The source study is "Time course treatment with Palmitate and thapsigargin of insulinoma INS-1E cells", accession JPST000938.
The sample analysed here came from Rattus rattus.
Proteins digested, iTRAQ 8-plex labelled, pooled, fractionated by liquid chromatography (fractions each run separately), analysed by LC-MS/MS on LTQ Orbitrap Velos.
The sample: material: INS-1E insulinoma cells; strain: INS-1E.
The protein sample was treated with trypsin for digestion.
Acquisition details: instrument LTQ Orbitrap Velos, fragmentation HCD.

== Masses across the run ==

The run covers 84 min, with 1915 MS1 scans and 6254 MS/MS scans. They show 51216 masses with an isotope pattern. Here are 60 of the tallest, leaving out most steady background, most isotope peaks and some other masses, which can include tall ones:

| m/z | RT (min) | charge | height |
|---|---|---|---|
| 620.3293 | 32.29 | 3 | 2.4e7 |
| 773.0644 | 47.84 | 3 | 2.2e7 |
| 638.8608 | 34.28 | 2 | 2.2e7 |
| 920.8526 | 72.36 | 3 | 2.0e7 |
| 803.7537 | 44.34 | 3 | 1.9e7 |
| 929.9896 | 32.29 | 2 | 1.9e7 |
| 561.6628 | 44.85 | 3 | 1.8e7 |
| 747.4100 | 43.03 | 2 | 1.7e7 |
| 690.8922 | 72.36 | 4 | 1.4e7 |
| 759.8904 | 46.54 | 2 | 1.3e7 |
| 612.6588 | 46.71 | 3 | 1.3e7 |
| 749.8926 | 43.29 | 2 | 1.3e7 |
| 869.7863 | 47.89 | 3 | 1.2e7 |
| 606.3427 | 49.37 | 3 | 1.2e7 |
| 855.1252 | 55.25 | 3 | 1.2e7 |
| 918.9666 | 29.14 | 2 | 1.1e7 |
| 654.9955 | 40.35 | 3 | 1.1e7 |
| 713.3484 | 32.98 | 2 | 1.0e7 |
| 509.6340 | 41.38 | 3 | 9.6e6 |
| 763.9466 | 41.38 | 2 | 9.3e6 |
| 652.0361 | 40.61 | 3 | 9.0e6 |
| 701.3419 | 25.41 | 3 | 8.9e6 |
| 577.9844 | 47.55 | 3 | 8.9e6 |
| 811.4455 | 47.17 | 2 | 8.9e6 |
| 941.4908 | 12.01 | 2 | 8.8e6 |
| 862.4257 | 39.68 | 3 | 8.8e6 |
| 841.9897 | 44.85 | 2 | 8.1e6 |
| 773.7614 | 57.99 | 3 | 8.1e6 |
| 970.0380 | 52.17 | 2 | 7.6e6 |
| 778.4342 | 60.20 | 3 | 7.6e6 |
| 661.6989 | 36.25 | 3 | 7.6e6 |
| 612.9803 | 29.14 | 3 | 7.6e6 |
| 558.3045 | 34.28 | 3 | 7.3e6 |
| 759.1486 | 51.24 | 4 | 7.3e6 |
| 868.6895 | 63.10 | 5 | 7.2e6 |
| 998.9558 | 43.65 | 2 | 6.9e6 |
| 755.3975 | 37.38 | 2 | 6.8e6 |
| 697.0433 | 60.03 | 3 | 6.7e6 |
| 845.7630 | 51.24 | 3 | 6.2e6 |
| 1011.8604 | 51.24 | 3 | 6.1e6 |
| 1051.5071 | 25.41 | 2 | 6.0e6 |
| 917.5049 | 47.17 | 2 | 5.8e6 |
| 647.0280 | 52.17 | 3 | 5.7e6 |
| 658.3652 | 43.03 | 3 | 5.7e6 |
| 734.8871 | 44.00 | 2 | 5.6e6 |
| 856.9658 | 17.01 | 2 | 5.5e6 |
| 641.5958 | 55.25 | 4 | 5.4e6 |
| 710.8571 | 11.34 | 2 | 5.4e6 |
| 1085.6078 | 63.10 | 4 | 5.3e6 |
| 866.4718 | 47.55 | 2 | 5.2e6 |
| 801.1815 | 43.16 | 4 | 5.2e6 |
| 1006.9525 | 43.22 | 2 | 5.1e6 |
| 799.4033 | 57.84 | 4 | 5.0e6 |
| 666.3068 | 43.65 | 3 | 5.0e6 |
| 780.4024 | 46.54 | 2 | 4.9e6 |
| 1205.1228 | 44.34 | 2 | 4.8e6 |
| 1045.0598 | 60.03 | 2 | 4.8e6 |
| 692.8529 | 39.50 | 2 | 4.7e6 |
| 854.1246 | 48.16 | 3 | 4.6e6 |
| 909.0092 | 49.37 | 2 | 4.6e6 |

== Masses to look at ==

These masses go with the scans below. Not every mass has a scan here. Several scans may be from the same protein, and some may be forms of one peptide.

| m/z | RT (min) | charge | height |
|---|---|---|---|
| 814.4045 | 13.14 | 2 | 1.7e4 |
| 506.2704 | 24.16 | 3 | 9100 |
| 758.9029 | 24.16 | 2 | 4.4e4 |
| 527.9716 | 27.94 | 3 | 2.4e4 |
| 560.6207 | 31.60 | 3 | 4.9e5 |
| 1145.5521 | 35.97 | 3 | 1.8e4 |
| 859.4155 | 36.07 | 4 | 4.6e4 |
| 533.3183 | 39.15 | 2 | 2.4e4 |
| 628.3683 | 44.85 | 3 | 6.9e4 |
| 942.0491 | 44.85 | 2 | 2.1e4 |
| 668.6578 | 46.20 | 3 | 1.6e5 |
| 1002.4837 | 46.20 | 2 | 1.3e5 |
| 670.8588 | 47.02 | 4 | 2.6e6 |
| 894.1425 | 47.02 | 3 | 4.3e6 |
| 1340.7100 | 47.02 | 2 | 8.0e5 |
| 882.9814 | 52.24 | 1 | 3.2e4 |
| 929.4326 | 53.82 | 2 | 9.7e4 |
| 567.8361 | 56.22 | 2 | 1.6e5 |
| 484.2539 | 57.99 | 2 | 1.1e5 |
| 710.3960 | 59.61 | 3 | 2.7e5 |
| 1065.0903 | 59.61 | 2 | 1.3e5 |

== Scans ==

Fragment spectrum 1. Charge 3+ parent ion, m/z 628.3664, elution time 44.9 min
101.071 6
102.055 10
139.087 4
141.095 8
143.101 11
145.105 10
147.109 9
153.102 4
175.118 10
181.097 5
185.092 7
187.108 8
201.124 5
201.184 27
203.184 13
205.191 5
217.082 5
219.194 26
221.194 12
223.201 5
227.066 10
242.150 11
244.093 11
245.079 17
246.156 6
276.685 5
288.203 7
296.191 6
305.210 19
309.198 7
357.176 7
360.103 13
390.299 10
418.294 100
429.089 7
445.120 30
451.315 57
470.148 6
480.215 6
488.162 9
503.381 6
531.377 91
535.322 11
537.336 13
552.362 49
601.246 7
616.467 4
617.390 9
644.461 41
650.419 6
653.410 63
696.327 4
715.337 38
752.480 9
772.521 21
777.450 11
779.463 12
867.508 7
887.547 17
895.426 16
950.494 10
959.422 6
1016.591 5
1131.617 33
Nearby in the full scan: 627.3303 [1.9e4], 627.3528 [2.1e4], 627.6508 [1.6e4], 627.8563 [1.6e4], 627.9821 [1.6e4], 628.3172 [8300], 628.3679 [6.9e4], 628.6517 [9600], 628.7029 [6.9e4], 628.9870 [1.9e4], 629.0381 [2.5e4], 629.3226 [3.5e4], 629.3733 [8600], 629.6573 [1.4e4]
Proposed peptides:
1. [+304.2054]-IILQDEDVTTK[+304.2054] [99%]
Annotation: 101.07: imm(Q) | 102.06: imm(E) | 201.12: internal VT | 217.08: internal DE-CO | 227.07: internal DE-H2O | 242.15: internal LQ | 244.09: internal QD | 245.08: internal DE | 276.69: y2++ | 305.21: tag ion | 357.18: internal LQD | 360.10: internal DED | 390.30: a1+ | 418.29: b1+ | 451.32: y1+ | 488.16: internal QDED | 503.38: a2+ | 531.38: b2+ | 552.36: y2+ | 616.47: a3+ | 644.46: b3+ | 653.41: y3+ | 752.48: y4+ | 772.52: b4+ | 867.51: y5+ | 887.55: b5+ | 1016.59: b6+ | 1131.62: b7+

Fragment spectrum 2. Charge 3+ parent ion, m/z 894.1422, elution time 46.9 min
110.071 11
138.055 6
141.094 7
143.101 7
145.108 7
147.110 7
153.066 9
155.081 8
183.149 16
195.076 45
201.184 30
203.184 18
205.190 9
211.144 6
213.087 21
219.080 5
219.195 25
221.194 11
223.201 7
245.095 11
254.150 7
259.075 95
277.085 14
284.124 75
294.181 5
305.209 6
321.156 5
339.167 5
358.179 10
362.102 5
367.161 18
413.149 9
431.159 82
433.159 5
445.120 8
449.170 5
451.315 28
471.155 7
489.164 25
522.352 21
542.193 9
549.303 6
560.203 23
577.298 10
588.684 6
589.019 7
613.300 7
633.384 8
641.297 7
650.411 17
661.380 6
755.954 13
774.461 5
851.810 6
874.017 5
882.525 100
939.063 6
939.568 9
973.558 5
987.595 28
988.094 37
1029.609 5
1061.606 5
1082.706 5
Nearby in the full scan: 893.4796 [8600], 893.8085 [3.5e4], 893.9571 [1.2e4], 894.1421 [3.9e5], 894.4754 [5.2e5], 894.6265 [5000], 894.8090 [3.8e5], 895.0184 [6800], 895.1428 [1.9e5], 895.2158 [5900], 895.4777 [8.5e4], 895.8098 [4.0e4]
Proposed peptides:
1. [+42.0106]-SM[+15.9949]PDAM[+15.9949]PLPGVGEELK[+304.2054]QAK[+304.2054] [99%]
Annotation: 213.09: b2-CH4SO+ | 254.15: internal PGV | 259.08: b2-H2O+ | 277.09: b2+ | 284.12: internal PDA | 305.21: tag ion | 358.18: internal M[+15.9949]PL | 431.16: internal M[+15.9949]PDA | 451.32: y1+ | 471.16: b4-H2O+ | 489.16: b4+ | 522.35: y2+ | 542.19: b5-H2O+ | 560.20: b5+ | 633.38: y3-NH3+ | 641.30: internal PDAM[+15.9949]PL | 650.41: y3+ | 755.95: y8++ | 874.02: y11-NH3++ | 882.53: y11++ | 939.06: y12++ | 939.57: y12++ M+1 | 987.60: y13++ | 988.09: y13++ M+1 | 1082.71: y4+

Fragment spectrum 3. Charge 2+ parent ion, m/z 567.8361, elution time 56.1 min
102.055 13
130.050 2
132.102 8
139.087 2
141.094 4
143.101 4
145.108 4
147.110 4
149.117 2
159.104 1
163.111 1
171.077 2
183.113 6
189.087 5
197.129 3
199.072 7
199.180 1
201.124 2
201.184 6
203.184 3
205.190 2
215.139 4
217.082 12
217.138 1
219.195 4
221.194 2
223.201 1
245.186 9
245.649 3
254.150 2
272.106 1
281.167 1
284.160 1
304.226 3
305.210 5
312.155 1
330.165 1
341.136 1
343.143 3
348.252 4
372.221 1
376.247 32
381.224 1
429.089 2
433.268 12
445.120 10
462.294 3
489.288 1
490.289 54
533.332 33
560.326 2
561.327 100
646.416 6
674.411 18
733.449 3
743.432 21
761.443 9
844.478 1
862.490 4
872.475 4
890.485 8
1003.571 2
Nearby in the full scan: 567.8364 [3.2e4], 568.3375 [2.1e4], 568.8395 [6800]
Proposed peptides: none found

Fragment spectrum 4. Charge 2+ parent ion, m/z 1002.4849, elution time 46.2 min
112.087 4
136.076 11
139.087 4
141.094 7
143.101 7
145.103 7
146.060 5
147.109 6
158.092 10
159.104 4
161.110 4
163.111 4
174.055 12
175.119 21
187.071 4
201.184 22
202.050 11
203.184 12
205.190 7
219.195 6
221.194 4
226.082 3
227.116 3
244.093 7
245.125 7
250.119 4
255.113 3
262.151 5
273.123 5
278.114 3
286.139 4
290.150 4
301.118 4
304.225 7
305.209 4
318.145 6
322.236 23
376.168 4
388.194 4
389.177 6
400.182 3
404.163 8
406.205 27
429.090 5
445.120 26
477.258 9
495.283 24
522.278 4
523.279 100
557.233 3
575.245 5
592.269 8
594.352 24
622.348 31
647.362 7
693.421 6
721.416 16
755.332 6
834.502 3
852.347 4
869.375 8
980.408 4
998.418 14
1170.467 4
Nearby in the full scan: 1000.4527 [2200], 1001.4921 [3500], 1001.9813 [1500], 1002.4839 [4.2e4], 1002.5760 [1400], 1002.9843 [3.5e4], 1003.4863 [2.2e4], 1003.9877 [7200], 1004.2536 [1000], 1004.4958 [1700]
Proposed peptides:
1. [+304.2054]-W[+31.9898]VVIGDENYGEGSSR [90%]
Annotation: 112.09: imm(R-NH3) | 136.08: imm(Y) | 158.09: y1-NH3+ | 175.12: y1+ | 187.07: internal GE | 226.08: internal EN-H2O | 244.09: internal EN | 245.13: y2-NH3+ | 250.12: internal NY-CO | 262.15: y2+ | 278.11: internal NY | 286.14: internal IGD | 305.21: tag ion | 388.19: y4-H2O+ | 389.18: y4-NH3+ | 406.21: y4+ | 495.28: a1+ | 523.28: b1+ | 575.25: y6-NH3+ | 592.27: y6+ | 594.35: a2+ | 622.35: b2+ | 693.42: a3+ | 721.42: b3+ | 755.33: y7+ | 834.50: b4+ | 852.35: y8-NH3+ | 869.38: y8+ | 980.41: y9-H2O+ | 998.42: y9+ | 1170.47: y11+

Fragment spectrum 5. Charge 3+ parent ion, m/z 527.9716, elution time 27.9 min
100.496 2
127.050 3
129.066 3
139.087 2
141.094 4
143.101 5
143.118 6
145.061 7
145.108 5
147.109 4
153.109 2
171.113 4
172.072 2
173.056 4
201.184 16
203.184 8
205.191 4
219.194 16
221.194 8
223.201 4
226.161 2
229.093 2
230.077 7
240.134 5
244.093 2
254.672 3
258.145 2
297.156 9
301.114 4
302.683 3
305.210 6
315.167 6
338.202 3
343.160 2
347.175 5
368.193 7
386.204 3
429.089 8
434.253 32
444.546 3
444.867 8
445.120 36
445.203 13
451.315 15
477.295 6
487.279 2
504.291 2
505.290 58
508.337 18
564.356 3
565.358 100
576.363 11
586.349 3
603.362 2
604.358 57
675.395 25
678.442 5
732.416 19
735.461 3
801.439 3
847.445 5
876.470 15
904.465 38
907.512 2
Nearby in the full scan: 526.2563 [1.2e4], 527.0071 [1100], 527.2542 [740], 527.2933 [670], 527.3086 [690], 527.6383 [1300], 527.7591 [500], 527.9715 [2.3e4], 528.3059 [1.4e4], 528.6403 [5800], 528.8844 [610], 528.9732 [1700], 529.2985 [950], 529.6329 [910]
Proposed peptides:
1. [+304.2054]-EAVAGN[+0.9840]GIGGK[+304.2054] [99%]
Annotation: 129.07: internal AG | 143.12: internal AV-CO | 145.06: internal GN[+0.9840]-CO | 171.11: internal AV | 173.06: internal GN[+0.9840] | 226.16: y1++ | 230.08: internal GN[+0.9840]G | 244.09: internal AGN[+0.9840] | 254.67: y2++ | 301.11: internal AGN[+0.9840]G | 305.21: tag ion | 343.16: internal VAGN[+0.9840] | 434.25: b1+ | 451.32: y1+ | 477.30: a2+ | 487.28: b2-H2O+ | 505.29: b2+ | 508.34: y2+ | 565.36: y3+ | 576.36: a3+ | 586.35: b3-H2O+ | 604.36: b3+ | 675.40: b4+ | 678.44: y4+ | 732.42: b5+ | 735.46: y5+ | 847.45: b6+ | 876.47: a7+ | 904.47: b7+ | 907.51: y7+

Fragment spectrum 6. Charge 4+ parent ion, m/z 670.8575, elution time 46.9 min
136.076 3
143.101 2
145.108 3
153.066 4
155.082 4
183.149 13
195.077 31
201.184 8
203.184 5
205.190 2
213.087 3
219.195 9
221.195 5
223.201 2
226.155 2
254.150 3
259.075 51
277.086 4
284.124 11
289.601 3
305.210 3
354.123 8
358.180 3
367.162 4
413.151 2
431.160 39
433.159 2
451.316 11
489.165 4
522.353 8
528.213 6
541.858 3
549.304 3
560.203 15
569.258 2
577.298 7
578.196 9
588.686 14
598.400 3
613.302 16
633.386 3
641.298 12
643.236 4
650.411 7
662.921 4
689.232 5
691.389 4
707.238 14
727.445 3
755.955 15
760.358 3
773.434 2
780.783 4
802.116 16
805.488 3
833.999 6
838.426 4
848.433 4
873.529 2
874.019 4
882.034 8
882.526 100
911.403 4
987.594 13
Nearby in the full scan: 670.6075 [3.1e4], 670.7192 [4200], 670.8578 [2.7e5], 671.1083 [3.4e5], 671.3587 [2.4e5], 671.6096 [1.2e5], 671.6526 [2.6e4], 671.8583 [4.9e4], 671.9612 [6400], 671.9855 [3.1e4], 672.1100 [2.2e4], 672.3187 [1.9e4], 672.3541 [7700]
The same neutral mass as scan 2, at another charge and at about the same time. Shared peaks include scan 2's b4+, b5+, y1+, y2+, y3+, y8++, y11++ and y13++.
Proposed peptides:
1. [+42.0106]-SM[+15.9949]PDAM[+15.9949]PLPGVGEELK[+304.2054]QAK[+304.2054] [99%]
Annotation: 155.08: internal PG | 213.09: b2-CH4SO+ | 254.15: internal PGV | 259.08: b2-H2O+ | 277.09: b2+ | 284.12: internal PDA | 305.21: tag ion | 358.18: internal M[+15.9949]PL | 431.16: internal M[+15.9949]PDA | 451.32: y1+ | 489.17: b4+ | 522.35: y2+ | 528.21: internal PDAM[+15.9949]P | 541.86: y4++ | 560.20: b5+ | 569.26: internal PGVGEE | 588.69: y11+++ | 598.40: y5++ | 633.39: y3-NH3+ | 641.30: internal PDAM[+15.9949]PL | 643.24: b6-CH4SO+ | 650.41: y3+ | 662.92: y6++ | 689.23: b6-H2O+ | 707.24: b6+ | 727.45: y7++ | 755.96: y8++ | 802.12: y17+++ | 805.49: y9++ | 834.00: y10++ | 873.53: y11-H2O++ | 874.02: y11-NH3++ | 882.53: y11++ | 987.59: y13++

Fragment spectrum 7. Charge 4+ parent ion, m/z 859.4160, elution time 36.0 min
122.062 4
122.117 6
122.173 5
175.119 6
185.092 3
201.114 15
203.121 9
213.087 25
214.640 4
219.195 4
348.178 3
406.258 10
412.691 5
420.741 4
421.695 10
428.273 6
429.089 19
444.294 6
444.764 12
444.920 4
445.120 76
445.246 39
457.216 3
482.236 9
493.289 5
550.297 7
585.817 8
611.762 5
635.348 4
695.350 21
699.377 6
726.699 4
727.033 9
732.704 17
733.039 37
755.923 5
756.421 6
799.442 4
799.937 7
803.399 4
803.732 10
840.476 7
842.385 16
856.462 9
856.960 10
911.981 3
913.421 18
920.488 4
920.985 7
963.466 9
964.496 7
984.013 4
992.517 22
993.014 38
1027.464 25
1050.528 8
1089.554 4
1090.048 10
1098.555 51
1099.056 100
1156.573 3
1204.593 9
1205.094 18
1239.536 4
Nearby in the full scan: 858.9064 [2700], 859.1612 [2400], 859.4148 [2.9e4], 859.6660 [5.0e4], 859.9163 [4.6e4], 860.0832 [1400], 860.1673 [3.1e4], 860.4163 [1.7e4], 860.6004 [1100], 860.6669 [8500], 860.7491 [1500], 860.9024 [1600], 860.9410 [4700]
Proposed peptides:
1. [+304.2054]-TSSDM[+15.9949]ANPDPDGSQNSLQVAPTVTSGEPRR [99%]
Annotation: 175.12: y1+ | 214.64: y3++ | 406.26: b1+ | 428.27: y3+ | 493.29: b2+ | 550.30: y10++ | 585.82: y11++ | 635.35: y12++ | 695.35: b4+ | 699.38: y13++ | 732.70: y21+++ | 733.04: y21+++ M+1 | 755.92: y14++ | 756.42: y14++ M+1 | 799.44: y15++ | 799.94: y15++ M+1 | 803.40: y23+++ | 803.73: y23+++ M+1 | 842.39: b5+ | 856.46: y16++ | 856.96: y16++ M+1 | 911.98: y17-NH3++ | 913.42: b6+ | 920.49: y17++ | 920.99: y17++ M+1 | 963.47: b7-CH4SO+ | 992.52: y19++ | 993.01: y19++ M+1 | 1027.46: b7+ | 1089.55: y21-H2O++ | 1090.05: y21-NH3++ | 1098.56: y21++ | 1099.06: y21++ M+1 | 1204.59: y23++ | 1205.09: y23++ M+1 | 1239.54: b9+

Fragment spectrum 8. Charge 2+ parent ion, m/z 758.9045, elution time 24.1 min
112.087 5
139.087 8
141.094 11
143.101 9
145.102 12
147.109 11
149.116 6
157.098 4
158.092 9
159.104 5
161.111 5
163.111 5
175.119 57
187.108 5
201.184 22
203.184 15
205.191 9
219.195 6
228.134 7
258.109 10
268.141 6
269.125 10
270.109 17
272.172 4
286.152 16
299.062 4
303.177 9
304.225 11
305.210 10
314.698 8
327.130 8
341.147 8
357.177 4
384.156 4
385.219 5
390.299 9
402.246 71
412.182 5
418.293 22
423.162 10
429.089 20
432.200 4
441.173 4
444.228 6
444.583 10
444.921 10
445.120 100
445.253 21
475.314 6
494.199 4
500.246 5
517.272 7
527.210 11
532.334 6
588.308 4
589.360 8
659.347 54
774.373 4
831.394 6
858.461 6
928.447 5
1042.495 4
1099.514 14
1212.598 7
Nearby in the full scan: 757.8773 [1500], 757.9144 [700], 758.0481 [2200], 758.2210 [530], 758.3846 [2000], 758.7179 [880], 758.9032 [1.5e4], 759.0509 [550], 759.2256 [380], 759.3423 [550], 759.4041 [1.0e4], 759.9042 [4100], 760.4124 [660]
Proposed peptides:
1. [+304.2054]-IGGGPGDAADVQR [99%]
Annotation: 112.09: imm(R-NH3) | 158.09: y1-NH3+ | 175.12: y1+ | 228.13: internal VQ | 258.11: internal DAA | 269.13: internal GGGP | 270.11: internal PGD | 286.15: y2-NH3+ | 303.18: y2+ | 305.21: tag ion | 327.13: internal GPGD | 341.15: internal PGDA | 357.18: internal AADV | 385.22: y3-NH3+ | 390.30: a1+ | 402.25: y3+ | 412.18: internal PGDAA | 418.29: b1+ | 475.31: b2+ | 500.25: y4-NH3+ | 517.27: y4+ | 527.21: internal PGDAAD | 532.33: b3+ | 588.31: y5+ | 589.36: b4+ | 659.35: y6+ | 774.37: y7+ | 831.39: y8+ | 858.46: b7+ | 928.45: y9+ | 1042.50: y11+ | 1099.51: y12+

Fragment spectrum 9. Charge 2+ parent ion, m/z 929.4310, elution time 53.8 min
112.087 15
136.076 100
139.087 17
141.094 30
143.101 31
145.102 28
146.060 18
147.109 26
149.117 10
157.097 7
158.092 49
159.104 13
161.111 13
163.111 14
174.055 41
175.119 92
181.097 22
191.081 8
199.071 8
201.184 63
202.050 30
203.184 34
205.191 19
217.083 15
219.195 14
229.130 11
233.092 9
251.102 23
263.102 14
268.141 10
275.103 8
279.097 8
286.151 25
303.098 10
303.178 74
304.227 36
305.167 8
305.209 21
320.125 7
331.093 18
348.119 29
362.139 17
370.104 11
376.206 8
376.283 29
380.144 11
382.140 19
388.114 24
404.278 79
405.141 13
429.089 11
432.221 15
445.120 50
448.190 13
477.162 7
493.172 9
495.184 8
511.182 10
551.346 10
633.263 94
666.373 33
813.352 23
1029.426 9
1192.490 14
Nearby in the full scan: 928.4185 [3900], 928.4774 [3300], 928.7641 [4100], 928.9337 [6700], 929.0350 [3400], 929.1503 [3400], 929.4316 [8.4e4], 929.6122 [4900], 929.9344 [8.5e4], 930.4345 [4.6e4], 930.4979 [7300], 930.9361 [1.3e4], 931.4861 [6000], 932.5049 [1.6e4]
Proposed peptides:
1. [+304.2054]-VFDYSEYW[+31.9898]EGAR [90%]
Annotation: 112.09: imm(R-NH3) | 136.08: imm(Y) | 158.09: y1-NH3+ | 175.12: y1+ | 199.07: internal SE-H2O | 217.08: internal SE | 229.13: y2-NH3+ | 233.09: internal YS-H2O | 251.10: internal YS | 263.10: internal FD | 279.10: internal DY | 286.15: y3-NH3+ | 303.18: y3+ | 305.21: tag ion | 320.13: internal W[+31.9898]E-CO | 348.12: internal W[+31.9898]E | 362.14: internal YSE-H2O | 376.28: a1+ | 380.14: internal YSE | 382.14: internal YW[+31.9898] | 404.28: b1+ | 405.14: internal W[+31.9898]EG | 432.22: y4+ | 493.17: internal EYW[+31.9898]-H2O | 511.18: internal EYW[+31.9898] | 551.35: b2+ | 633.26: y5-NH3+ | 666.37: b3+ | 813.35: y6+ | 1029.43: y8+ | 1192.49: y9+

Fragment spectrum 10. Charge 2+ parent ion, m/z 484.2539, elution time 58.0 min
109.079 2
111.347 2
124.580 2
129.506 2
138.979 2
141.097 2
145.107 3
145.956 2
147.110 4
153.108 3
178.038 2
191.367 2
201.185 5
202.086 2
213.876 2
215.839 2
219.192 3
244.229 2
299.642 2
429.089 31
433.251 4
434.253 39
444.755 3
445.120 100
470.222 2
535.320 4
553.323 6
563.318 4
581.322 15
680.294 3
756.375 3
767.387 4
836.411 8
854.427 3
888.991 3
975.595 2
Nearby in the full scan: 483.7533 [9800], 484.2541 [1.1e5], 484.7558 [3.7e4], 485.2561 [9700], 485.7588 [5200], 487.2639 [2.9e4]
Proposed peptides: unknown

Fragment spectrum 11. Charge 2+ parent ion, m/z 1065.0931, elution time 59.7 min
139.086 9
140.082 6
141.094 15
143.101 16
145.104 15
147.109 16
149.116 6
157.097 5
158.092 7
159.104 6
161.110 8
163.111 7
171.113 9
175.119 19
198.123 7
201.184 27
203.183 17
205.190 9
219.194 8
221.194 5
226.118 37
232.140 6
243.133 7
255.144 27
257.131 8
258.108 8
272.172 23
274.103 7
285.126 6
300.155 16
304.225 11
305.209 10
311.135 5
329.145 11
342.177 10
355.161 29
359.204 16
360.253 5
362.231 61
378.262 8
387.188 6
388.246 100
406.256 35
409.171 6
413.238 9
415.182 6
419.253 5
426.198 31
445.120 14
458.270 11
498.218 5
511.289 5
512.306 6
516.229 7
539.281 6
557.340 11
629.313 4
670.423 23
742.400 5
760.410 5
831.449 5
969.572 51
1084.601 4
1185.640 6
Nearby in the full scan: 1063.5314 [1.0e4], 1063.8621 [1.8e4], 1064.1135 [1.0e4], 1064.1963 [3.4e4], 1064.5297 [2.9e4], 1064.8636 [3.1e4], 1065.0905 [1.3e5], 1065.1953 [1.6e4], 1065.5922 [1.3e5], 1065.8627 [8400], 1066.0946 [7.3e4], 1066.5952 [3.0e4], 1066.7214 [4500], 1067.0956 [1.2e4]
Proposed peptides:
1. [+304.2054]-TPQEAITDGLEIVVSPR [99%]
Annotation: 158.09: y1-NH3+ | 175.12: y1+ | 255.14: y2-NH3+ | 272.17: y2+ | 274.10: internal TDG | 300.16: internal GLE | 305.21: tag ion | 311.14: internal QEA-H2O | 329.15: internal QEA | 342.18: y3-NH3+ | 355.16: internal PQE | 359.20: y3+ | 378.26: a1+ | 387.19: internal ITDG | 406.26: b1+ | 413.24: internal GLEI | 415.18: internal DGLE | 426.20: internal PQEA | 458.27: y4+ | 539.28: internal PQEAI | 557.34: y5+ | 670.42: y6+ | 742.40: b4-H2O+ | 760.41: b4+ | 831.45: b5+ | 969.57: y9+ | 1084.60: y10+ | 1185.64: y11+

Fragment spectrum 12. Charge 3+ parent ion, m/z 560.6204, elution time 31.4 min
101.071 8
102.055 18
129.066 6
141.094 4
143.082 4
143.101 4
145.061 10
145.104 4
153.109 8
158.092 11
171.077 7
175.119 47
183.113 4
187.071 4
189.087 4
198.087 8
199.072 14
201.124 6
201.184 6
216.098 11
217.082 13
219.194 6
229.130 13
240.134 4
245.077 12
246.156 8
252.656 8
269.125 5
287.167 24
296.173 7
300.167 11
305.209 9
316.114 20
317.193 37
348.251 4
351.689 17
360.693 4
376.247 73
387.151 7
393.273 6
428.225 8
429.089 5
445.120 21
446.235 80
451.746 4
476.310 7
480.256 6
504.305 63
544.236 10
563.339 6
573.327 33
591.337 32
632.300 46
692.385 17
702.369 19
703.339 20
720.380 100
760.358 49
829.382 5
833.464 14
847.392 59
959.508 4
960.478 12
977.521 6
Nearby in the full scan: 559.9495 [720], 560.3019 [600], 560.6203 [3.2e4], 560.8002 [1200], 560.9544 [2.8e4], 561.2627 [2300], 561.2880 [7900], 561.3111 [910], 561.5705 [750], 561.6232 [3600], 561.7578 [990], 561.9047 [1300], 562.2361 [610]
Proposed peptides:
1. [+304.2054]-AQSELSGAADEAAR [99%]
Annotation: 101.07: imm(Q) | 102.06: imm(E) | 129.07: internal GA | 143.08: internal AA | 145.06: internal SG | 158.09: y1-NH3+ | 175.12: y1+ | 183.11: internal LS-H2O | 187.07: internal AD | 189.09: internal SE-CO | 198.09: internal QS-H2O | 199.07: internal SE-H2O | 201.12: internal LS | 216.10: internal QS | 217.08: internal SE | 229.13: y2-NH3+ | 245.08: internal DE | 246.16: y2+ | 300.17: y3-NH3+ | 305.21: tag ion | 316.11: internal ADE | 317.19: y3+ | 348.25: a1+ | 376.25: b1+ | 387.15: internal AADE | 428.23: y4-H2O+ | 446.24: y4+ | 476.31: a2+ | 504.31: b2+ | 544.24: y5-NH3+ | 563.34: a3+ | 573.33: b3-H2O+ | 591.34: b3+ | 632.30: y6+ | 692.39: a4+ | 702.37: b4-H2O+ | 703.34: y7+ | 720.38: b4+ | 760.36: y8+ | 829.38: y9-H2O+ | 833.46: b5+ | 847.39: y9+ | 959.51: b7-H2O+ | 960.48: y10+ | 977.52: b7+

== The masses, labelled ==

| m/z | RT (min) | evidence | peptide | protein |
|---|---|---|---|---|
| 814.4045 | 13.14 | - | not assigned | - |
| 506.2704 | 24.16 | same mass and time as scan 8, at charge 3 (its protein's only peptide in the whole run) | [+304.2054]-IGGGPGDAADVQR | Rps6kb2 (rests on one peptide) |
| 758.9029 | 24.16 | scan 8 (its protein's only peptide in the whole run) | [+304.2054]-IGGGPGDAADVQR | Rps6kb2 (rests on one peptide) |
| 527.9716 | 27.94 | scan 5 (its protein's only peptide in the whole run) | [+304.2054]-EAVAGN[+0.9840]GIGGK[+304.2054] | Cbx4 (rests on one peptide) |
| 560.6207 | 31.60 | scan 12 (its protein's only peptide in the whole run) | [+304.2054]-AQSELSGAADEAAR | Atp5f1d (rests on one peptide) |
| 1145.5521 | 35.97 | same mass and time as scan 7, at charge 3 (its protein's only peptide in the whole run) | [+304.2054]-TSSDM[+15.9949]ANPDPDGSQNSLQVAPTVTSGEPRR | Pitpnm1 (rests on one peptide) |
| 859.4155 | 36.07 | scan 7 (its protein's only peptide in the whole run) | [+304.2054]-TSSDM[+15.9949]ANPDPDGSQNSLQVAPTVTSGEPRR | Pitpnm1 (rests on one peptide) |
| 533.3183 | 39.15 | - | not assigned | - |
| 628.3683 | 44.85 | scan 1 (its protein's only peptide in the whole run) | [+304.2054]-IILQDEDVTTK[+304.2054] | Plxna1 (rests on one peptide) |
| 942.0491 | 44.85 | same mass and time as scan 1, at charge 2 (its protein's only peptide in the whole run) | [+304.2054]-IILQDEDVTTK[+304.2054] | Plxna1 (rests on one peptide) |
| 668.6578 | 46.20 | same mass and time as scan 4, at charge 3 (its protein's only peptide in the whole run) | [+304.2054]-W[+31.9898]VVIGDENYGEGSSR | Aco2 (rests on one peptide) |
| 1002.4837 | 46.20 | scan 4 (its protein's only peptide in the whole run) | [+304.2054]-W[+31.9898]VVIGDENYGEGSSR | Aco2 (rests on one peptide) |
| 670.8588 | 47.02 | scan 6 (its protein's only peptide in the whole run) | [+42.0106]-SM[+15.9949]PDAM[+15.9949]PLPGVGEELK[+304.2054]QAK[+304.2054] | Ahcyl1 (rests on one peptide) |
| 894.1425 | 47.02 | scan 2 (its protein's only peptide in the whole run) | [+42.0106]-SM[+15.9949]PDAM[+15.9949]PLPGVGEELK[+304.2054]QAK[+304.2054] | Ahcyl1 (rests on one peptide) |
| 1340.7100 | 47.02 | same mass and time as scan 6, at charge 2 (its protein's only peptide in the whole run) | [+42.0106]-SM[+15.9949]PDAM[+15.9949]PLPGVGEELK[+304.2054]QAK[+304.2054] | Ahcyl1 (rests on one peptide) |
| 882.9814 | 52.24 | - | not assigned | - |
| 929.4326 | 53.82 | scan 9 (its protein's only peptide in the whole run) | [+304.2054]-VFDYSEYW[+31.9898]EGAR | Pc (rests on one peptide) |
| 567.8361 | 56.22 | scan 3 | not assigned | - |
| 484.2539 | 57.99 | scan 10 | not assigned | - |
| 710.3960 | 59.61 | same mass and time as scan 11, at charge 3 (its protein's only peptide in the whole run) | [+304.2054]-TPQEAITDGLEIVVSPR | Rnf2 (rests on one peptide) |
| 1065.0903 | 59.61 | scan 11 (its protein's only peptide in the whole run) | [+304.2054]-TPQEAITDGLEIVVSPR | Rnf2 (rests on one peptide) |